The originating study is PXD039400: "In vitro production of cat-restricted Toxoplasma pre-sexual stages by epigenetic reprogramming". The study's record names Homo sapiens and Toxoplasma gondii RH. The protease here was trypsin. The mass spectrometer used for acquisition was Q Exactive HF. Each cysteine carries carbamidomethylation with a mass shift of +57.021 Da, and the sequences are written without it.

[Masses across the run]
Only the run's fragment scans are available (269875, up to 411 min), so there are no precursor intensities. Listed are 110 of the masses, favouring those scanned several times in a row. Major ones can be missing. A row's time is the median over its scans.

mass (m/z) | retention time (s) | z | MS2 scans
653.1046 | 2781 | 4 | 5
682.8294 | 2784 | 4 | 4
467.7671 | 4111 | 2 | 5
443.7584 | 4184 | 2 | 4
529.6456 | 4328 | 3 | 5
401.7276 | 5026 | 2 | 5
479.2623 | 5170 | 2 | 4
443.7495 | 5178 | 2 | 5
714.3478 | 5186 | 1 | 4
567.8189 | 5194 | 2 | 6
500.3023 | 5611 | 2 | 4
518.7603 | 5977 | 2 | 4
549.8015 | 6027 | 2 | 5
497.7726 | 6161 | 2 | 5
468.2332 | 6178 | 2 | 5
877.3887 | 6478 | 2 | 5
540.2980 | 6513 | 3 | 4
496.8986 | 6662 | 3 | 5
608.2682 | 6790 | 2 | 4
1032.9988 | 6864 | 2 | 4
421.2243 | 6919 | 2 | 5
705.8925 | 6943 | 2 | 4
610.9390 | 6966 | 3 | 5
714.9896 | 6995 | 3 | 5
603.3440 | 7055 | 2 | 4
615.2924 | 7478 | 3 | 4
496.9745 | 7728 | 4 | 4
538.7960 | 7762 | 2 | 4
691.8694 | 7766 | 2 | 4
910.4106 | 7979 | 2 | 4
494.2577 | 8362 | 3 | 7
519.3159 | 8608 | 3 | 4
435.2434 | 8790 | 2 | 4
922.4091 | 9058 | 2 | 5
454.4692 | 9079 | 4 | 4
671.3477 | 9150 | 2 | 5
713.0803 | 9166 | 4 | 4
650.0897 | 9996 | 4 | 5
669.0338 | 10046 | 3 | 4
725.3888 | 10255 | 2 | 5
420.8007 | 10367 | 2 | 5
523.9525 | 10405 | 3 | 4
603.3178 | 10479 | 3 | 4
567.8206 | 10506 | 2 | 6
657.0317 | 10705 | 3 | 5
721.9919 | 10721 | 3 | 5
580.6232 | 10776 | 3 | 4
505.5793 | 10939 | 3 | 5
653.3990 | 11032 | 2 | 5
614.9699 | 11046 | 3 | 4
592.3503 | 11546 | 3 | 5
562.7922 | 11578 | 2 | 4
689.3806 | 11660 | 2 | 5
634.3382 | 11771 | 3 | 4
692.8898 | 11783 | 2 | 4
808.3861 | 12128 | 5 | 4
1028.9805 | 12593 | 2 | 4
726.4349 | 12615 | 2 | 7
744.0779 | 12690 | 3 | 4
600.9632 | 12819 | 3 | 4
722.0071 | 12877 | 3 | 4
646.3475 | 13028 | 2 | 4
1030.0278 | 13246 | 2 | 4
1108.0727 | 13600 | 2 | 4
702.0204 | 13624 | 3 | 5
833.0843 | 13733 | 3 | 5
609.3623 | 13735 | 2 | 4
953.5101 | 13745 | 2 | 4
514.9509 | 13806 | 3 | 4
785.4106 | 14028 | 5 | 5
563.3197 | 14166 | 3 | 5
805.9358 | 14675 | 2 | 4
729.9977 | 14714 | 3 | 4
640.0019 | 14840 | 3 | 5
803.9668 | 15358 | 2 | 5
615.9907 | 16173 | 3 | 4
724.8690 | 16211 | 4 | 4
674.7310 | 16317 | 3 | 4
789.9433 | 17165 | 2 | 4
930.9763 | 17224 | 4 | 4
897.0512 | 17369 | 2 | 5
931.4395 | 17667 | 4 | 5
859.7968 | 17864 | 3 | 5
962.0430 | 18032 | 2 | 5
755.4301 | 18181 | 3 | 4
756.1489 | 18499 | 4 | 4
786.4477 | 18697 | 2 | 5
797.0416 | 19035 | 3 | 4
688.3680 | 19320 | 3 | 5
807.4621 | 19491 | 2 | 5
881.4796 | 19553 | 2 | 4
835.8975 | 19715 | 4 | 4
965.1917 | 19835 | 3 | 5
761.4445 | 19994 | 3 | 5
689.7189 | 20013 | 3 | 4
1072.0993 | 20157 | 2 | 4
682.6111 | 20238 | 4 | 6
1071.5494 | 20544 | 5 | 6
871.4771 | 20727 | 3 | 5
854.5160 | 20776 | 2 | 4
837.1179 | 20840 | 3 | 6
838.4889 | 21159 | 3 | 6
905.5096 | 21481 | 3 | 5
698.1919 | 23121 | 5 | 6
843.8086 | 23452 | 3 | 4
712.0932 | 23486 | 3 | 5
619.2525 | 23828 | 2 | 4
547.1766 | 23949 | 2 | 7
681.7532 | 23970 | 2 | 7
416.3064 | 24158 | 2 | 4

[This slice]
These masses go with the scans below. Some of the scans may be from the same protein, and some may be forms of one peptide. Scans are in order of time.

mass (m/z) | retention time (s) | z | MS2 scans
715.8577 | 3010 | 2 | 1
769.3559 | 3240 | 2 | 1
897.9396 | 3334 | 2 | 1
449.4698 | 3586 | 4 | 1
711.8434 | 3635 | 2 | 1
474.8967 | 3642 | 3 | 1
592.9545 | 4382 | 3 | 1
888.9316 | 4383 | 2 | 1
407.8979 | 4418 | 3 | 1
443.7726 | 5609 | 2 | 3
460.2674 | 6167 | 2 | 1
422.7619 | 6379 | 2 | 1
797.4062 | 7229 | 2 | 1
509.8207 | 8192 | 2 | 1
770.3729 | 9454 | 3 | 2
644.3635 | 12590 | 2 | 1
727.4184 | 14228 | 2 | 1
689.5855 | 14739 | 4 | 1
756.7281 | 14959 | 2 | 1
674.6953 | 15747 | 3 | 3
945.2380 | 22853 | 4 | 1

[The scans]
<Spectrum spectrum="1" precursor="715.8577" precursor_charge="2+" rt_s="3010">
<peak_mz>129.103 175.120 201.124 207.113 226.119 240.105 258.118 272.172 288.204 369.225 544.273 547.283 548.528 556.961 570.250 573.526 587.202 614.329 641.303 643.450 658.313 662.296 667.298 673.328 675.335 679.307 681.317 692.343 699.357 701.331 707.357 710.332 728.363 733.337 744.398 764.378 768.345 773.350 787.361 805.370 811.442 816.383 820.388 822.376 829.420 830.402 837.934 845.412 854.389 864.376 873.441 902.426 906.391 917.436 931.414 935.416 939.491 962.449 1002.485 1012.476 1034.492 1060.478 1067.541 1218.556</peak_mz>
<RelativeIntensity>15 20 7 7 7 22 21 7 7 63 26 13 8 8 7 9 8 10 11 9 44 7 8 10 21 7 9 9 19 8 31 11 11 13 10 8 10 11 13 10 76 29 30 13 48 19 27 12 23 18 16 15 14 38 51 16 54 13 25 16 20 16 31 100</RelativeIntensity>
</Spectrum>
Leading candidate: SFEQQGQSAVPPR, very high, 99%
Assignments: y1+ at 175.120 | a2+ at 207.113 | y2+ at 272.172 | y3+ at 369.225 | y8+ at 811.442 | y9+ at 939.491

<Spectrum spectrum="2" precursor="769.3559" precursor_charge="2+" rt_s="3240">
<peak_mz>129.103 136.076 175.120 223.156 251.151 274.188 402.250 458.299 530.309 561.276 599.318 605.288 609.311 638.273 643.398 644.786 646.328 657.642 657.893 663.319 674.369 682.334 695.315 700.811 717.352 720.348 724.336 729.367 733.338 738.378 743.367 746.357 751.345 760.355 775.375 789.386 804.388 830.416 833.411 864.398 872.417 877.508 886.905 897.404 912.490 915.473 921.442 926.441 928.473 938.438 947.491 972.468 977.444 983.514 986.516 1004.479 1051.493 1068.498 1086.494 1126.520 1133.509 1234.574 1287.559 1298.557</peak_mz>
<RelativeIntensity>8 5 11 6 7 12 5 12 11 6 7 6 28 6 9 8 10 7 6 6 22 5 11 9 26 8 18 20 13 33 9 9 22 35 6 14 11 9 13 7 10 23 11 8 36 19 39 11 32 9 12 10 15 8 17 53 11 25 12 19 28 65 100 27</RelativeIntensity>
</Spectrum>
Leading candidate: HLSNCHDIWAER, very high, 99%
Assignments: y1+ at 175.120 | a2+ at 223.156 | b2+ at 251.151 | y4+ at 561.276 | y5+ at 674.369 | y11++ at 700.811 | precursor-H2O++ at 760.355 | y6+ at 789.386 | y7+ at 926.441 | b8+ at 977.444 | y8+ at 1086.494 | y10+ at 1287.559

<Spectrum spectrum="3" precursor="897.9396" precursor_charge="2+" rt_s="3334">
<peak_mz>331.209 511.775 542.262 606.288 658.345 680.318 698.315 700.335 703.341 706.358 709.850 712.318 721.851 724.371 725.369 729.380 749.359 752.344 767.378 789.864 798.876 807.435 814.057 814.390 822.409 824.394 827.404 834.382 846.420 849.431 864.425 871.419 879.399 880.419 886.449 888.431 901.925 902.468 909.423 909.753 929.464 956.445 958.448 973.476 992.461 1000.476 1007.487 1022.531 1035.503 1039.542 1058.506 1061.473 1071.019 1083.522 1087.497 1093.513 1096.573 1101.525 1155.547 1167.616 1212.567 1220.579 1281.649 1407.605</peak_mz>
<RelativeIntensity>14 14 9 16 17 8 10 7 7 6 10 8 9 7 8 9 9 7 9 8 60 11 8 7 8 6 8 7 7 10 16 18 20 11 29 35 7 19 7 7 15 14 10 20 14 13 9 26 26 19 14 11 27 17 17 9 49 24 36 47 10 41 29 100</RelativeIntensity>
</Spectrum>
Leading candidate: FN(deam)GGHNAGHTLEIDGVR, low, 40% or FNGGHNAGHTLEIDGVR at M+1, low, 40%
Either deamidation, or the instrument picked a heavier isotope.
Assignments (first sequence): y3+ at 331.209 | y9-NH3++ at 511.775 | y13++ at 709.850 | b15-H2O++ at 752.344 | y16++ at 824.394 | y9-NH3+ at 1022.531 | y9+ at 1039.542 | y10+ at 1096.573 | y11+ at 1167.616 | y12+ at 1281.649

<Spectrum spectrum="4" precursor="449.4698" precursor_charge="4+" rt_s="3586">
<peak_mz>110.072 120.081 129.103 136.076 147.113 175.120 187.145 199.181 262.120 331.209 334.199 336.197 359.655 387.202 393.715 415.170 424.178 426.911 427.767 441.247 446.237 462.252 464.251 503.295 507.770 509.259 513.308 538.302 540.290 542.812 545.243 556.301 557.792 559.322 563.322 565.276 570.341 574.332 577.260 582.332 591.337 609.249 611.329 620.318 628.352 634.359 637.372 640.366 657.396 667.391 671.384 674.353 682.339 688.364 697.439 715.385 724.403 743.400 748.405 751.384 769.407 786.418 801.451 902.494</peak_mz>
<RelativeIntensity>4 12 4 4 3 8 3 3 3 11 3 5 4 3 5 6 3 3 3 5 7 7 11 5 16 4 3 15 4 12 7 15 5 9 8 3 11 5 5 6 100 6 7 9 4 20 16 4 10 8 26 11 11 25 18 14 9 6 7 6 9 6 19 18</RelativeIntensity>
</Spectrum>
Leading candidate: FN(deam)GGHNAGHTLEIDGVR, low, 50% or FNGGHN(deam)AGHTLEIDGVR, low, 40%
Assignments (first sequence): immonium H at 110.072 | immonium F at 120.081 | y1+ at 175.120 | y3+ at 331.209 | y4+ at 446.237 | b11-H2O++ at 545.243 | y5+ at 559.322 | y6+ at 688.364 | y7+ at 801.451 | y8+ at 902.494

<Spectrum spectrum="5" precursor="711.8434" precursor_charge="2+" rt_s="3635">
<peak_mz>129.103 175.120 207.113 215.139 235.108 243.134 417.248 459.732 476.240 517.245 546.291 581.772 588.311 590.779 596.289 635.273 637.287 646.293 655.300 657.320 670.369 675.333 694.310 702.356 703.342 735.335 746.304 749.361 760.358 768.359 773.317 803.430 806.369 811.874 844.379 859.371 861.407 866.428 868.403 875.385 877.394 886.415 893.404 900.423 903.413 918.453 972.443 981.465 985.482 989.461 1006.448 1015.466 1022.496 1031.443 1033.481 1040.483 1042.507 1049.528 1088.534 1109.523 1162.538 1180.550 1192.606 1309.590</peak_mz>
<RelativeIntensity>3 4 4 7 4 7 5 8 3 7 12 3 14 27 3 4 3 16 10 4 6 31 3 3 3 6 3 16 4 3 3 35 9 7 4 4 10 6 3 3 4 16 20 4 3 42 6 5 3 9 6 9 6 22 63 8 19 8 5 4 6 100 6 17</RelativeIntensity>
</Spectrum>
Leading candidate: LEFDDKEELER, very high, 99%
Assignments: y1+ at 175.120 | a2+ at 215.139 | b2+ at 243.134 | y3+ at 417.248 | y7++ at 459.732 | y8++ at 517.245 | y4+ at 546.291 | y9-H2O++ at 581.772 | y9++ at 590.779 | y10-H2O++ at 646.293 | y10++ at 655.300 | y5-H2O+ at 657.320 | y5+ at 675.333 | y6+ at 803.430 | b7+ at 877.394 | y7+ at 918.453 | b8+ at 1006.448 | y8-H2O+ at 1015.466 | y8+ at 1033.481 | y9-H2O+ at 1162.538 | y9+ at 1180.550 | y10+ at 1309.590
Likely interfering peptide: SFLVSSDM(ox)AHGVHPNYAER, charge 3, m/z 711.67; its peaks: b2+ at 235.108 | y6+ at 749.361 | y7+ at 886.415 | y8+ at 985.482 | y9+ at 1042.507

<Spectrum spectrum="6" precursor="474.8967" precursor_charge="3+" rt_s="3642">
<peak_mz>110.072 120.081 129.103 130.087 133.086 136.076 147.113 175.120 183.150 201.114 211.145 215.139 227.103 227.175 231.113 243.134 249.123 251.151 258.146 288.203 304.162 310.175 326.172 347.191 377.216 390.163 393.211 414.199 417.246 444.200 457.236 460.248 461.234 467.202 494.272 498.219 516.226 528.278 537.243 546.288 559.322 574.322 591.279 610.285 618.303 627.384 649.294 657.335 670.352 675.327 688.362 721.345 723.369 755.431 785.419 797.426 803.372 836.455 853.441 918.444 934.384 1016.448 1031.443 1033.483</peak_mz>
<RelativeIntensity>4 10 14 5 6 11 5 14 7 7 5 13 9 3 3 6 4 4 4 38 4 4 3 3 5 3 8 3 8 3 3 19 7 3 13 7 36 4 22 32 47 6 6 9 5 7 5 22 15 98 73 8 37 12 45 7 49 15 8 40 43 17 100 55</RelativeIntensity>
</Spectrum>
The same neutral mass as scan 5, at another charge and at about the same time. Recurring here: that scan's b2+, y1+, y3+, y4+, y5+, y7+ and y8+.
Leading candidate: LEFDDKEELER, very high, 99%
Assignments: immonium F at 120.081 | y1+ at 175.120 | a2+ at 215.139 | b2+ at 243.134 | y2+ at 304.162 | y6-H2O++ at 393.211 | y3+ at 417.246 | y4-H2O+ at 528.278 | y4+ at 546.288 | y5+ at 675.327 | y6-H2O+ at 785.419 | y7+ at 918.444 | y8-NH3+ at 1016.448 | y8+ at 1033.483

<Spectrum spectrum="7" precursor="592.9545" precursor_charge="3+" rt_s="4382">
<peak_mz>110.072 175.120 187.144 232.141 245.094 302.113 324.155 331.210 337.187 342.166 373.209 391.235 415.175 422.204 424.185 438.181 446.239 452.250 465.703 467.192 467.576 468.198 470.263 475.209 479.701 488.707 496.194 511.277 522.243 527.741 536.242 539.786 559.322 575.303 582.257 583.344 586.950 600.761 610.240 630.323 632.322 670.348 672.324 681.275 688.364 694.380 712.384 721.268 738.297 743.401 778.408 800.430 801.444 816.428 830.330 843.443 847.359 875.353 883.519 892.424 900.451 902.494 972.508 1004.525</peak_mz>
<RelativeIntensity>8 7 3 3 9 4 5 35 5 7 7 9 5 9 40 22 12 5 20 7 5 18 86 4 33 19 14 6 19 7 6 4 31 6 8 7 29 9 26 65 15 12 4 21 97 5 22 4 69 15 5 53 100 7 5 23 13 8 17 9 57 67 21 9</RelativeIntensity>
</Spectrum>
Leading candidate: FN(-nh3)GGHNAGHTLEIDGVR, moderate, 65%
Assignments: immonium H at 110.072 | y1+ at 175.120 | b2+ at 245.094 | b3+ at 302.113 | y3+ at 331.210 | b9++ at 438.181 | y4+ at 446.239 | a5+ at 468.198 | b10-H2O++ at 479.701 | b10++ at 488.707 | b5+ at 496.194 | y9-H2O++ at 511.277 | b11-H2O++ at 536.242 | y10-H2O++ at 539.786 | y5+ at 559.322 | y11-H2O++ at 575.303 | precursor-H2O+++ at 586.950 | b12-H2O++ at 600.761 | b6+ at 610.240 | y12-H2O++ at 632.322 | y6-H2O+ at 670.348 | b7+ at 681.275 | y6+ at 688.364 | b8-NH3+ at 721.268 | b8+ at 738.297 | y7+ at 801.444 | a9+ at 847.359 | b9+ at 875.353 | y8+ at 902.494

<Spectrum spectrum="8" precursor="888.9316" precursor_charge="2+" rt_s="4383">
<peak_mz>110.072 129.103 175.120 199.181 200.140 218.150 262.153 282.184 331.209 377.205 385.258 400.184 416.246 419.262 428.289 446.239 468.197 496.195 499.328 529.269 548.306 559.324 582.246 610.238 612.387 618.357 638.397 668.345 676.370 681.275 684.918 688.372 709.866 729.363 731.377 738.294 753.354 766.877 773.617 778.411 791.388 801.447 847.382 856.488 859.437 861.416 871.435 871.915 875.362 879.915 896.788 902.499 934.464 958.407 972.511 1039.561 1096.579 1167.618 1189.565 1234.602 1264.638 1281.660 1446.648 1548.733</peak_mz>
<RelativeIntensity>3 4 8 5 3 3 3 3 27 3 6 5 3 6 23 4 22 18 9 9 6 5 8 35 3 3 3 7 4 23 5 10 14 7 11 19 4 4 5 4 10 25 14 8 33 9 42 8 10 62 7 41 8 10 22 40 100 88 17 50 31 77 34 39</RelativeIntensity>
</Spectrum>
Leading candidate: FN(-nh3)GGHNAGHTLEIDGVR, moderate, 75%
Assignments: immonium H at 110.072 | y1+ at 175.120 | y3+ at 331.209 | y4+ at 446.239 | b5+ at 496.195 | y5+ at 559.324 | a6+ at 582.246 | b6+ at 610.238 | b7+ at 681.275 | y6+ at 688.372 | y13++ at 709.866 | y14-H2O++ at 729.363 | b8+ at 738.294 | y15++ at 766.877 | y7+ at 801.447 | b9+ at 875.362 | precursor-H2O++ at 879.915 | y8+ at 902.499 | b10-H2O+ at 958.407 | y9+ at 1039.561 | y10+ at 1096.579 | y11+ at 1167.618 | y12-NH3+ at 1264.638 | y12+ at 1281.660 | b14+ at 1446.648

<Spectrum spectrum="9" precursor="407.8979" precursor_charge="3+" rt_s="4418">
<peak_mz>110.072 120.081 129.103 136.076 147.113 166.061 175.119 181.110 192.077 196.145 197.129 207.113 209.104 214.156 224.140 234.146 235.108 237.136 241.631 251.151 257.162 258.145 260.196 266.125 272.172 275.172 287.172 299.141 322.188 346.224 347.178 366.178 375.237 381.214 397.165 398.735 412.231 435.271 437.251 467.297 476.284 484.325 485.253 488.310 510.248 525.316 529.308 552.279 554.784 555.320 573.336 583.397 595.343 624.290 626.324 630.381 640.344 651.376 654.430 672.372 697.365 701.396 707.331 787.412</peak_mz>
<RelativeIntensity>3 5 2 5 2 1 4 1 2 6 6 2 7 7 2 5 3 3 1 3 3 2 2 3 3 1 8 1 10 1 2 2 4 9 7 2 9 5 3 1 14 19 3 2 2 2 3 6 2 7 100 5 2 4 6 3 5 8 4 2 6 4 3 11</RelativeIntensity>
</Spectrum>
Leading candidate: AHLLFDIHQK, very high, 99%
Assignments: immonium H at 110.072 | immonium F at 120.081 | y1-H2O+ at 129.103 | y1+ at 147.113 | a2+ at 181.110 | b2+ at 209.104 | y2-H2O+ at 257.162 | y2-NH3+ at 258.145 | y2+ at 275.172 | b3+ at 322.188 | y3+ at 412.231 | b4+ at 435.271 | y4+ at 525.316 | y5+ at 640.344 | b6+ at 697.365 | y6+ at 787.412
Likely interfering peptide: VHCLNTLFSK, charge 3, m/z 406.88; its peaks: y2+ at 234.146 | b2+ at 237.136 | y3+ at 381.214 | b3+ at 397.165 | b4+ at 510.248 | y5+ at 595.343 | b5+ at 624.290

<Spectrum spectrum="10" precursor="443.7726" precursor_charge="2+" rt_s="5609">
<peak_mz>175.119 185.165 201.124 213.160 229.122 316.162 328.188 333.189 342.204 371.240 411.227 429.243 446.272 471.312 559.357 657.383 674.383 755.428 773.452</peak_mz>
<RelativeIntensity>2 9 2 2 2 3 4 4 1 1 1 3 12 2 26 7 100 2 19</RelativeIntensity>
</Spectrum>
Leading candidate: LVDILSAR, very high, 99%
Assignments: y1+ at 175.119 | a2+ at 185.165 | int. LS at 201.124 | b2+ at 213.160 | y3-NH3+ at 316.162 | b3+ at 328.188 | y3+ at 333.189 | int. DIL at 342.204 | y4-NH3+ at 429.243 | y4+ at 446.272 | y5+ at 559.357 | y6+ at 674.383 | y7+ at 773.452

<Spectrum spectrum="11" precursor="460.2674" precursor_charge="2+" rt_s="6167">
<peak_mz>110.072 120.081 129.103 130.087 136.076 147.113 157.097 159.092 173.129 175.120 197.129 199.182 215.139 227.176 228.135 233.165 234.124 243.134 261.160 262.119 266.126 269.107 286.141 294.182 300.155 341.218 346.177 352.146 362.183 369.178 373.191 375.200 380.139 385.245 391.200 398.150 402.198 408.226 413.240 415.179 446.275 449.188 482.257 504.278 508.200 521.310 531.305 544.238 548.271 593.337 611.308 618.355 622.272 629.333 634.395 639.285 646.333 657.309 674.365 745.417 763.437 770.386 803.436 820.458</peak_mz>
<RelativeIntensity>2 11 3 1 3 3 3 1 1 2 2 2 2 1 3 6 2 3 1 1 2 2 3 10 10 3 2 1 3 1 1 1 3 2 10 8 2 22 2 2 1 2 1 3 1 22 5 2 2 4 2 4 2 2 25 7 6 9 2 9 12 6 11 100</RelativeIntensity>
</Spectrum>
Leading candidate: VGELLNFK, very high, 99%
Assignments: immonium F at 120.081 | a2+ at 129.103 | y1-NH3+ at 130.087 | y1+ at 147.113 | b2+ at 157.097 | int. LL-CO at 199.182 | int. EL-CO at 215.139 | int. LL at 227.176 | int. LN at 228.135 | int. NF-CO at 234.124 | int. EL at 243.134 | y4++ at 261.160 | int. NF at 262.119 | b3+ at 286.141 | y2+ at 294.182 | int. GEL at 300.155 | int. LLN at 341.218 | y3-NH3+ at 391.200 | y3+ at 408.226 | int. GELL at 413.240 | y4-NH3+ at 504.278 | y4+ at 521.310 | y5+ at 634.395 | y6+ at 763.437 | y7-NH3+ at 803.436 | y7+ at 820.458

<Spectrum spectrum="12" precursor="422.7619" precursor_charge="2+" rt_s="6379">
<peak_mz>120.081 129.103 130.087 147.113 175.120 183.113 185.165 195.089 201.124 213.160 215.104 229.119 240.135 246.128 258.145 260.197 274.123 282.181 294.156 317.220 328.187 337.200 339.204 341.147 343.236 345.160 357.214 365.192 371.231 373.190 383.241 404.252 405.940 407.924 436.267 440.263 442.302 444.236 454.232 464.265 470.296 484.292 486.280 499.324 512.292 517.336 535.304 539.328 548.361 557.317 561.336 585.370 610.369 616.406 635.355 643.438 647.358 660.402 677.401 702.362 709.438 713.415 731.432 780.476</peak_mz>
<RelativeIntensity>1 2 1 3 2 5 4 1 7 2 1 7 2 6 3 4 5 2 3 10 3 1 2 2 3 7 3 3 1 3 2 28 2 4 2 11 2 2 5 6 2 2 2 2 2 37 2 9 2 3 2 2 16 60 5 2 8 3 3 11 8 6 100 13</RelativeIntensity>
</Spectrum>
Leading candidate: LDVLSGLK, very high, 99%
Assignments: y1-H2O+ at 129.103 | y1-NH3+ at 130.087 | y1+ at 147.113 | a2+ at 201.124 | int. DV at 215.104 | b2+ at 229.119 | int. LSG-H2O at 240.135 | int. LSG at 258.145 | y2+ at 260.197 | y3+ at 317.220 | b3+ at 328.187 | y7-H2O++ at 357.214 | int. LSGL at 371.231 | y4+ at 404.252 | y5-H2O+ at 499.324 | y5+ at 517.336 | y6+ at 616.406 | y7-H2O+ at 713.415 | y7+ at 731.432
Likely interfering peptide: VLCLAVAVGHVK, charge 3, m/z 422.59; its peaks: b2+ at 213.160 | b3+ at 373.190 | y3+ at 383.241 | y4+ at 440.263 | b4+ at 486.280 | y5+ at 539.328 | b5+ at 557.317 | y6+ at 610.369 | y7+ at 709.438 | y8+ at 780.476

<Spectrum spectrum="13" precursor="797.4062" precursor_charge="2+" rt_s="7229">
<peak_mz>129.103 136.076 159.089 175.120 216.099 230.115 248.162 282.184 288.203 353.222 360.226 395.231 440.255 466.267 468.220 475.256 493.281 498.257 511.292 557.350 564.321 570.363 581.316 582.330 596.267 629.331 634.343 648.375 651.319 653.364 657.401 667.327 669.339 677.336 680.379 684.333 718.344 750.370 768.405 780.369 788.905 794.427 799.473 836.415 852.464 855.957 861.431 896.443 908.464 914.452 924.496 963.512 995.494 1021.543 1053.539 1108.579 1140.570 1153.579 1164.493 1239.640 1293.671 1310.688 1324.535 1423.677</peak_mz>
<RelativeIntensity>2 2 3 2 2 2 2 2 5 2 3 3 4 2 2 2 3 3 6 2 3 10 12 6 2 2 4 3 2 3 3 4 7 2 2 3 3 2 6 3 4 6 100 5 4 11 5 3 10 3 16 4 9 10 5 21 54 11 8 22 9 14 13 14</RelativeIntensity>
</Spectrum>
Leading candidate: QTAGQSLNNVWFTK, very high, 99%
Assignments: y1-H2O+ at 129.103 | immonium W at 159.089 | b2+ at 230.115 | y2+ at 248.162 | y3+ at 395.231 | b5-H2O+ at 468.220 | y4+ at 581.316 | y5+ at 680.379 | precursor-NH3++ at 788.905 | y6+ at 794.427 | b9-H2O+ at 896.443 | y7+ at 908.464 | b9+ at 914.452 | b10-H2O+ at 995.494 | y8+ at 1021.543 | y9+ at 1108.579 | y11+ at 1293.671

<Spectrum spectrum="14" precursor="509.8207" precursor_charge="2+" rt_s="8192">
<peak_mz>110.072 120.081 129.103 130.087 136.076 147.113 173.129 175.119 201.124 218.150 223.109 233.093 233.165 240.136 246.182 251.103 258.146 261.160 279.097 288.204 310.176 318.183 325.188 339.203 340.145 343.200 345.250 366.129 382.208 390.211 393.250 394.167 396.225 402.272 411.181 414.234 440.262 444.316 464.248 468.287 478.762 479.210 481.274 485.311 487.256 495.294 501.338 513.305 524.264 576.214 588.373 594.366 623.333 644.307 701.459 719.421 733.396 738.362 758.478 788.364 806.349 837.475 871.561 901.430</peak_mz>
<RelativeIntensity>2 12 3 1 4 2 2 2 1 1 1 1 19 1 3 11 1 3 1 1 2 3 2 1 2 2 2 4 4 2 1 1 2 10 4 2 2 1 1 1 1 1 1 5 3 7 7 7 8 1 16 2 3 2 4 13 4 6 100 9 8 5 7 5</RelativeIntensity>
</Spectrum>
Leading candidate: FIGLSVGVVK, very high, 99%
Assignments: immonium F at 120.081 | y1-H2O+ at 129.103 | y1-NH3+ at 130.087 | y1+ at 147.113 | int. LS-CO at 173.129 | int. LS at 201.124 | a2+ at 233.165 | int. GLS-H2O at 240.136 | y2+ at 246.182 | int. GLS at 258.146 | b2+ at 261.160 | b3+ at 318.183 | int. SVGV at 343.200 | y3+ at 345.250 | y4+ at 402.272 | y5+ at 501.338 | y6+ at 588.373 | y7+ at 701.459 | y8+ at 758.478 | y9+ at 871.561

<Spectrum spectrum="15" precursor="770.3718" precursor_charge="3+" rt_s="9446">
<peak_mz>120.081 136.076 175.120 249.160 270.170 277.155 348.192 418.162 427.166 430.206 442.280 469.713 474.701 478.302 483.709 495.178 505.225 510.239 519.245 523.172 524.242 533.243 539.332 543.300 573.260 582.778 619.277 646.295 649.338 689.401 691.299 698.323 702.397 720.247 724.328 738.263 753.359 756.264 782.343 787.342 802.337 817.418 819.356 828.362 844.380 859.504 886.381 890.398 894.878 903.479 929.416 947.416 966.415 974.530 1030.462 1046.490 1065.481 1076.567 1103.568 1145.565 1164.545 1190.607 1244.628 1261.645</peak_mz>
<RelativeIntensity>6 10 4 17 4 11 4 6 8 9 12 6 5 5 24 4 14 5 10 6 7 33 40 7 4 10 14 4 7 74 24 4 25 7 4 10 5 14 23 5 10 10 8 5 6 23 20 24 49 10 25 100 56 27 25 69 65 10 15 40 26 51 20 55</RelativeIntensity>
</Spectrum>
Leading candidate: QCHGEGSPLVVVVGAQWGDEGK, very high, 98%
Assignments: b8-H2O++ at 418.162 | b8++ at 427.166 | b9-H2O++ at 474.701 | b9++ at 483.709 | y5+ at 505.225 | b10-H2O++ at 524.242 | b10++ at 533.243 | b11++ at 582.778 | y6+ at 691.299 | b7-H2O+ at 738.263 | b7+ at 756.264 | y7-NH3+ at 802.337 | y7+ at 819.356 | y8+ at 890.398 | y9-H2O+ at 929.416 | y9+ at 947.416 | b9+ at 966.415 | y10+ at 1046.490 | b10+ at 1065.481 | y11+ at 1145.565 | b11+ at 1164.545 | y12+ at 1244.628

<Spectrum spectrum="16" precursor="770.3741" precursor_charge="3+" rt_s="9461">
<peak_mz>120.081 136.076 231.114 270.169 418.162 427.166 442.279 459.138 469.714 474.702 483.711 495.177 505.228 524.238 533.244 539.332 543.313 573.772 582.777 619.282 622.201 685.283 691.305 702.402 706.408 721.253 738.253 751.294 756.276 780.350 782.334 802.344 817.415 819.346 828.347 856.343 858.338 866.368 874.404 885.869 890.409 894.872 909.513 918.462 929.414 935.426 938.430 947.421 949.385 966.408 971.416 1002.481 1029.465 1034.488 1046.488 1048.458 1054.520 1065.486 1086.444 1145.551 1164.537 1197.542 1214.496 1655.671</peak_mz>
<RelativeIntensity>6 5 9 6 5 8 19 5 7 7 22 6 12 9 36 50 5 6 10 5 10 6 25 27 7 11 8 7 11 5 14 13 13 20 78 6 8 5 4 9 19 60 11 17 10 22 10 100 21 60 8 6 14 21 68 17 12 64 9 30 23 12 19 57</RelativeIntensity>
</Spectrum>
The same precursor as scan 15 and at about the same time. Shared peaks include scan 15's b11+, b11++, y5+, y6+, y8+, y9+, y10+ and y11+.
Leading candidate: QCHGEGSPLVVVVGAQWGDEGK, high, 90%
Assignments: b8-H2O++ at 418.162 | b8++ at 427.166 | b9-H2O++ at 474.702 | b9++ at 483.711 | y5+ at 505.228 | b10-H2O++ at 524.238 | b10++ at 533.244 | b11-H2O++ at 573.772 | b11++ at 582.777 | y6+ at 691.305 | b7-H2O+ at 738.253 | b7+ at 756.276 | y7-NH3+ at 802.344 | y8+ at 890.409 | y9-H2O+ at 929.414 | y9+ at 947.421 | b9-NH3+ at 949.385 | b9+ at 966.408 | y20-NH3++ at 1002.481 | y10-NH3+ at 1029.465 | y10+ at 1046.488 | b10-NH3+ at 1048.458 | b10+ at 1065.486 | y11+ at 1145.551 | b11+ at 1164.537

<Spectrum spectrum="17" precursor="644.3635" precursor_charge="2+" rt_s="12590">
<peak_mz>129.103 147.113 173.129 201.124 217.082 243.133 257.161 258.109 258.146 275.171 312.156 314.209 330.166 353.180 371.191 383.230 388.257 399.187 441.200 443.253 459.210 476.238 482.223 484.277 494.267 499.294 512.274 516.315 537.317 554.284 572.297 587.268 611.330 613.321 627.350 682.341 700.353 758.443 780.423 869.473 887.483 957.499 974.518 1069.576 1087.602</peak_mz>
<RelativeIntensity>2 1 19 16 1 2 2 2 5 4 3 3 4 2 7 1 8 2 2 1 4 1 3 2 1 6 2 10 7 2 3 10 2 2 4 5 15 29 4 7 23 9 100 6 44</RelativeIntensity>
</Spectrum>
Leading candidate: SLLSELEQIQK, very high, 99%
Assignments: y1-H2O+ at 129.103 | y1+ at 147.113 | a2+ at 173.129 | b2+ at 201.124 | int. SE at 217.082 | int. EL at 243.133 | y2-H2O+ at 257.161 | int. EQ at 258.109 | y2-NH3+ at 258.146 | y2+ at 275.171 | int. LSE-H2O at 312.156 | b3+ at 314.209 | int. LSE at 330.166 | int. LEQ-H2O at 353.180 | int. LEQ at 371.191 | b4-H2O+ at 383.230 | y3+ at 388.257 | int. LLSE at 443.253 | int. SELE at 459.210 | int. LEQI at 484.277 | y4-NH3+ at 499.294 | b5-H2O+ at 512.274 | y4+ at 516.315 | y5-H2O+ at 627.350 | y6+ at 758.443 | y7-H2O+ at 869.473 | y7+ at 887.483 | y8-NH3+ at 957.499 | y8+ at 974.518 | y9+ at 1087.602

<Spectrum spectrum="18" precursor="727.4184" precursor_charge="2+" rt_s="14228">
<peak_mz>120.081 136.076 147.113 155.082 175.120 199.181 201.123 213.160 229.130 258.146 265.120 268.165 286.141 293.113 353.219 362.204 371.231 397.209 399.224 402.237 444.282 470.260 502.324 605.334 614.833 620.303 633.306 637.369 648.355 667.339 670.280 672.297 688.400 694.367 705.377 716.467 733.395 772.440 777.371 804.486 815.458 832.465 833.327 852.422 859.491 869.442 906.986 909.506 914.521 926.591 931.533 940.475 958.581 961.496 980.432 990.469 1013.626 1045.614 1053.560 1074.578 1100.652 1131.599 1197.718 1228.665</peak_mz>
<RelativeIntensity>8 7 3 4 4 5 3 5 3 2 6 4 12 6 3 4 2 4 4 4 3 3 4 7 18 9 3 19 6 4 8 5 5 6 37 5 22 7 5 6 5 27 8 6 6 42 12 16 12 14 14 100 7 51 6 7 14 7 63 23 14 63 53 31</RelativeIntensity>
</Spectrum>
Leading candidate: GAGAPSSPLLTLLEK, high, 90%
Assignments: y1+ at 147.113 | y2-H2O+ at 258.146 | y3-H2O+ at 371.231 | y4+ at 502.324 | y6+ at 716.467 | y8+ at 926.591 | y9+ at 1013.626 | y10+ at 1100.652 | y11+ at 1197.718

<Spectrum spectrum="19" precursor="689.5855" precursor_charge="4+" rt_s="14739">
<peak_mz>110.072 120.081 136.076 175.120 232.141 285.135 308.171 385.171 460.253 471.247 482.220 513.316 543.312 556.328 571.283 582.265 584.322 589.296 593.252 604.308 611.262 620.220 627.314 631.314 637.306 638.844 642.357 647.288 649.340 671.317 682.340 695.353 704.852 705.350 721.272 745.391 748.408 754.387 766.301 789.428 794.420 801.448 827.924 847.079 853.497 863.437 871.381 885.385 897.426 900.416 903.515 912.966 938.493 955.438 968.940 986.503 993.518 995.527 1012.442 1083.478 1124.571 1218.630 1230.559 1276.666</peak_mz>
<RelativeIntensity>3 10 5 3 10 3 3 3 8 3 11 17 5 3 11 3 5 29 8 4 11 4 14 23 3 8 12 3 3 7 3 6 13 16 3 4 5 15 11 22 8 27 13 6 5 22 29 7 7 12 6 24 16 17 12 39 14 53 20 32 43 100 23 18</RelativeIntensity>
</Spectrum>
Leading candidate: ESDVDTHFVAFVFHEGHLVELDGR, very high, 99%
Assignments: immonium H at 110.072 | immonium F at 120.081 | y1+ at 175.120 | y2+ at 232.141 | int. HF at 285.135 | int. GHL at 308.171 | y4+ at 460.253 | y5-H2O+ at 571.283 | y5+ at 589.296 | y11++ at 631.314 | y12++ at 704.852 | y12++ iso1 at 705.350 | y13-H2O++ at 745.391 | y13++ at 754.387 | b7-H2O+ at 766.301 | y7+ at 801.448 | y14++ at 827.924 | y22+++ at 847.079 | y15++ at 863.437 | b16-H2O++ at 900.416 | y16++ at 912.966 | y8+ at 938.493 | b17-H2O++ at 968.940 | y17++ at 986.503 | y9+ at 995.527 | b9-H2O+ at 1012.442 | b10-H2O+ at 1083.478 | y10+ at 1124.571 | b11-H2O+ at 1230.559

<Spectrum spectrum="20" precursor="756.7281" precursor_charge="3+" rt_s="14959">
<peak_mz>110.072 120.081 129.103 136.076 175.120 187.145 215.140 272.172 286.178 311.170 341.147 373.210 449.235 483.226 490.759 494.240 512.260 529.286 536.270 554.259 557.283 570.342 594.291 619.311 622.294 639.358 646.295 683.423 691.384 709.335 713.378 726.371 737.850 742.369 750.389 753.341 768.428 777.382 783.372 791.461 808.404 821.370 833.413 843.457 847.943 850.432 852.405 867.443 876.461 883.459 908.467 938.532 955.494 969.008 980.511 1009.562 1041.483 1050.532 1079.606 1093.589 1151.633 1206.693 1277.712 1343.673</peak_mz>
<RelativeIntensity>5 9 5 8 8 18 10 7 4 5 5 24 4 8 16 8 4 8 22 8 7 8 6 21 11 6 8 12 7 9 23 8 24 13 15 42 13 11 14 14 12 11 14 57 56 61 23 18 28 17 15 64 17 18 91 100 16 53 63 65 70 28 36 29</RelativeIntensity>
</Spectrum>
Leading candidate: QTVGNACGTVALLHCLANLPR at M+3, very high, 98%
Assignments: immonium H at 110.072 | y1+ at 175.120 | y2+ at 272.172 | b3-H2O+ at 311.170 | b5-NH3+ at 483.226 | y8++ at 490.759 | b6-NH3+ at 554.259 | y5+ at 570.342 | y11++ at 639.358 | y6+ at 683.423 | b15-NH3++ at 783.372 | y7+ at 843.457 | y15++ at 847.943 | y16++ at 883.459 | y18++ at 969.008 | y8+ at 980.511 | b11-H2O+ at 1041.483 | y9+ at 1093.589 | y10+ at 1206.693 | y11+ at 1277.712

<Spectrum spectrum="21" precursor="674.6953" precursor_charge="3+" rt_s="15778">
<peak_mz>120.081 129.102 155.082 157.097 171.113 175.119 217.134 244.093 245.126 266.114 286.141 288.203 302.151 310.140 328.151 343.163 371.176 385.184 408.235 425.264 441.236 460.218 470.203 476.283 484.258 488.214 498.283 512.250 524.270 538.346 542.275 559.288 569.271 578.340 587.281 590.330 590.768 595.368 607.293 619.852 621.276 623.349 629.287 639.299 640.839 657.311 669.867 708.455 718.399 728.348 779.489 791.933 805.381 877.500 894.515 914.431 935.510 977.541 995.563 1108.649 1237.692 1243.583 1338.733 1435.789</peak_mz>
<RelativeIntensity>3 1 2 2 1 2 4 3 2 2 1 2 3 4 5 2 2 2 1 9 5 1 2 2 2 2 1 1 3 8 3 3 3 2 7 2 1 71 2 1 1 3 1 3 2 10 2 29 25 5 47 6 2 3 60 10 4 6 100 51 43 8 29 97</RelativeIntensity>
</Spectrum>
Leading candidate: VGEGPFPTELTDAIGLHLR, very high, 99%
Assignments: immonium F at 120.081 | a2+ at 129.102 | int. GP at 155.082 | b2+ at 157.097 | int. IG at 171.113 | y1+ at 175.119 | int. GEG at 244.093 | b3+ at 286.141 | y2+ at 288.203 | int. GPF at 302.151 | int. PTE-H2O at 310.140 | int. PTE at 328.151 | b4+ at 343.163 | y3-NH3+ at 408.235 | y3+ at 425.264 | int. PTEL at 441.236 | y9++ at 498.283 | y4+ at 538.346 | a6+ at 559.288 | b6-H2O+ at 569.271 | y5-NH3+ at 578.340 | b6+ at 587.281 | y5+ at 595.368 | int. PTELTD at 657.311 | y12++ at 669.867 | y6+ at 708.455 | y13++ at 718.399 | y7+ at 779.489 | y14++ at 791.933 | y8+ at 894.515 | b9+ at 914.431 | y9+ at 995.563 | y10+ at 1108.649 | y11+ at 1237.692 | b12+ at 1243.583 | y12+ at 1338.733 | y13+ at 1435.789

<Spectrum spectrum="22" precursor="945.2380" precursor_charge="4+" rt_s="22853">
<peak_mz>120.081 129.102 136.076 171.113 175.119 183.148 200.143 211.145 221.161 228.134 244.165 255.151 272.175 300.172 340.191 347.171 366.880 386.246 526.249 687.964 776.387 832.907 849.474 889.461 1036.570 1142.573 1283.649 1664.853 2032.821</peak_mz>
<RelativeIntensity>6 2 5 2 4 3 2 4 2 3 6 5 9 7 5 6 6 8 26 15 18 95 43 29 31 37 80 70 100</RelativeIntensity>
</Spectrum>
Leading candidate: WLPLEADPLLFAQYVN(deam)ELGGPVAAAVEHGGETEKR, low, 40% or WLPLEADPLLFAQYVNELGGPVAAAVEHGGETEKR at M+1, very low, 15%
Either deamidation, or the instrument picked a heavier isotope.
Assignments (first sequence): immonium F at 120.081 | immonium Y at 136.076 | int. LG at 171.113 | y1+ at 175.119 | int. LP-CO at 183.148 | int. LP at 211.145 | int. LGG at 228.134 | a2+ at 272.175 | b2+ at 300.172 | int. FAQ at 347.171 | int. PLEAD at 526.249 | y7+ at 776.387 | y17++ at 832.907 | y18++ at 889.461 | y22++ at 1142.573 | y12+ at 1283.649 | y17+ at 1664.853

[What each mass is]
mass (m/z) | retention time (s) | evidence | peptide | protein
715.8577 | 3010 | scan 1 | SFEQQGQSAVPPR | ubiquitinyl hydrolase 1 (B9Q0S6)
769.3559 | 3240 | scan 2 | HLSNCHDIWAER | Adenylosuccinate synthetase (A0A7J6KBL6)
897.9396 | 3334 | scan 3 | FN(deam)GGHNAGHTLEIDGVR (only a guess) | Adenylosuccinate synthetase (A0A7J6KBL6), if the peptide is right
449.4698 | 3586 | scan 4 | FN(deam)GGHNAGHTLEIDGVR (uncertain) | Adenylosuccinate synthetase (A0A7J6KBL6)
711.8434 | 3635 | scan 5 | LEFDDKEELER | Adenylosuccinate synthetase (A0A7J6KBL6)
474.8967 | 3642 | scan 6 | LEFDDKEELER | Adenylosuccinate synthetase (A0A7J6KBL6)
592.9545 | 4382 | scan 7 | FN(-nh3)GGHNAGHTLEIDGVR (uncertain) | Adenylosuccinate synthetase (A0A7J6KBL6), if the peptide is right
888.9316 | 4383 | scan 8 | FN(-nh3)GGHNAGHTLEIDGVR (uncertain) | Adenylosuccinate synthetase (A0A7J6KBL6), if the peptide is right
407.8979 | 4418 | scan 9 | AHLLFDIHQK | Adenylosuccinate synthetase (A0A7J6KBL6)
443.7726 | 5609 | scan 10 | LVDILSAR | Adenylosuccinate synthetase (A0A7J6KBL6)
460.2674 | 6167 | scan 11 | VGELLNFK | Adenylosuccinate synthetase (A0A7J6KBL6)
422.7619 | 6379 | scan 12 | LDVLSGLK | Adenylosuccinate synthetase (A0A7J6KBL6)
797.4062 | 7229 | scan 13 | QTAGQSLNNVWFTK | ubiquitinyl hydrolase 1 (B9Q0S6)
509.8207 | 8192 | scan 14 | FIGLSVGVVK | Adenylosuccinate synthetase (A0A7J6KBL6)
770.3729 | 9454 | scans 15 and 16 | QCHGEGSPLVVVVGAQWGDEGK | Adenylosuccinate synthetase (A0A7J6KBL6)
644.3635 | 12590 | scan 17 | SLLSELEQIQK | Adenylosuccinate synthetase (A0A7J6KBL6)
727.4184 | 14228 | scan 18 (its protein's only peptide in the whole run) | GAGAPSSPLLTLLEK | Uncharacterized protein (B9Q8F0) (rests on one peptide)
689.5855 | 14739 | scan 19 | ESDVDTHFVAFVFHEGHLVELDGR | ubiquitinyl hydrolase 1 (B9Q0S6)
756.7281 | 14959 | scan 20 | QTVGNACGTVALLHCLANLPR at M+3 | ubiquitinyl hydrolase 1 (B9Q0S6)
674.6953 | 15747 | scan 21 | VGEGPFPTELTDAIGLHLR | Adenylosuccinate synthetase (A0A7J6KBL6)
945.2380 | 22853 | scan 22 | WLPLEADPLLFAQYVN(deam)ELGGPVAAAVEHGGETEKR (only a guess) | ubiquitinyl hydrolase 1 (B9Q0S6), if the peptide is right

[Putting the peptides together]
- Scans 1, 13, 19 and 20: 4 peptides of ubiquitinyl hydrolase 1 (BN1205_049450, B9Q0S6, Toxoplasma gondii). These scans cover residues 94-128 and 170-206 of its 264 residues. Scan 22 may belong here too.
- Scans 2, 4, 5, 6, 9, 10, 11, 12, 14, 15, 16, 17 and 21: 11 peptides of Adenylosuccinate synthetase (TGRH88_010070, A0A7J6KBL6, Toxoplasma gondii). These scans cover residues 13-24, 27-48, 51-58, 65-81, 110-120, 135-144, 182-189, 208-218, 287-296, 302-320 and 361-368 of its 460 residues. Scans 3, 7 and 8 may belong here too.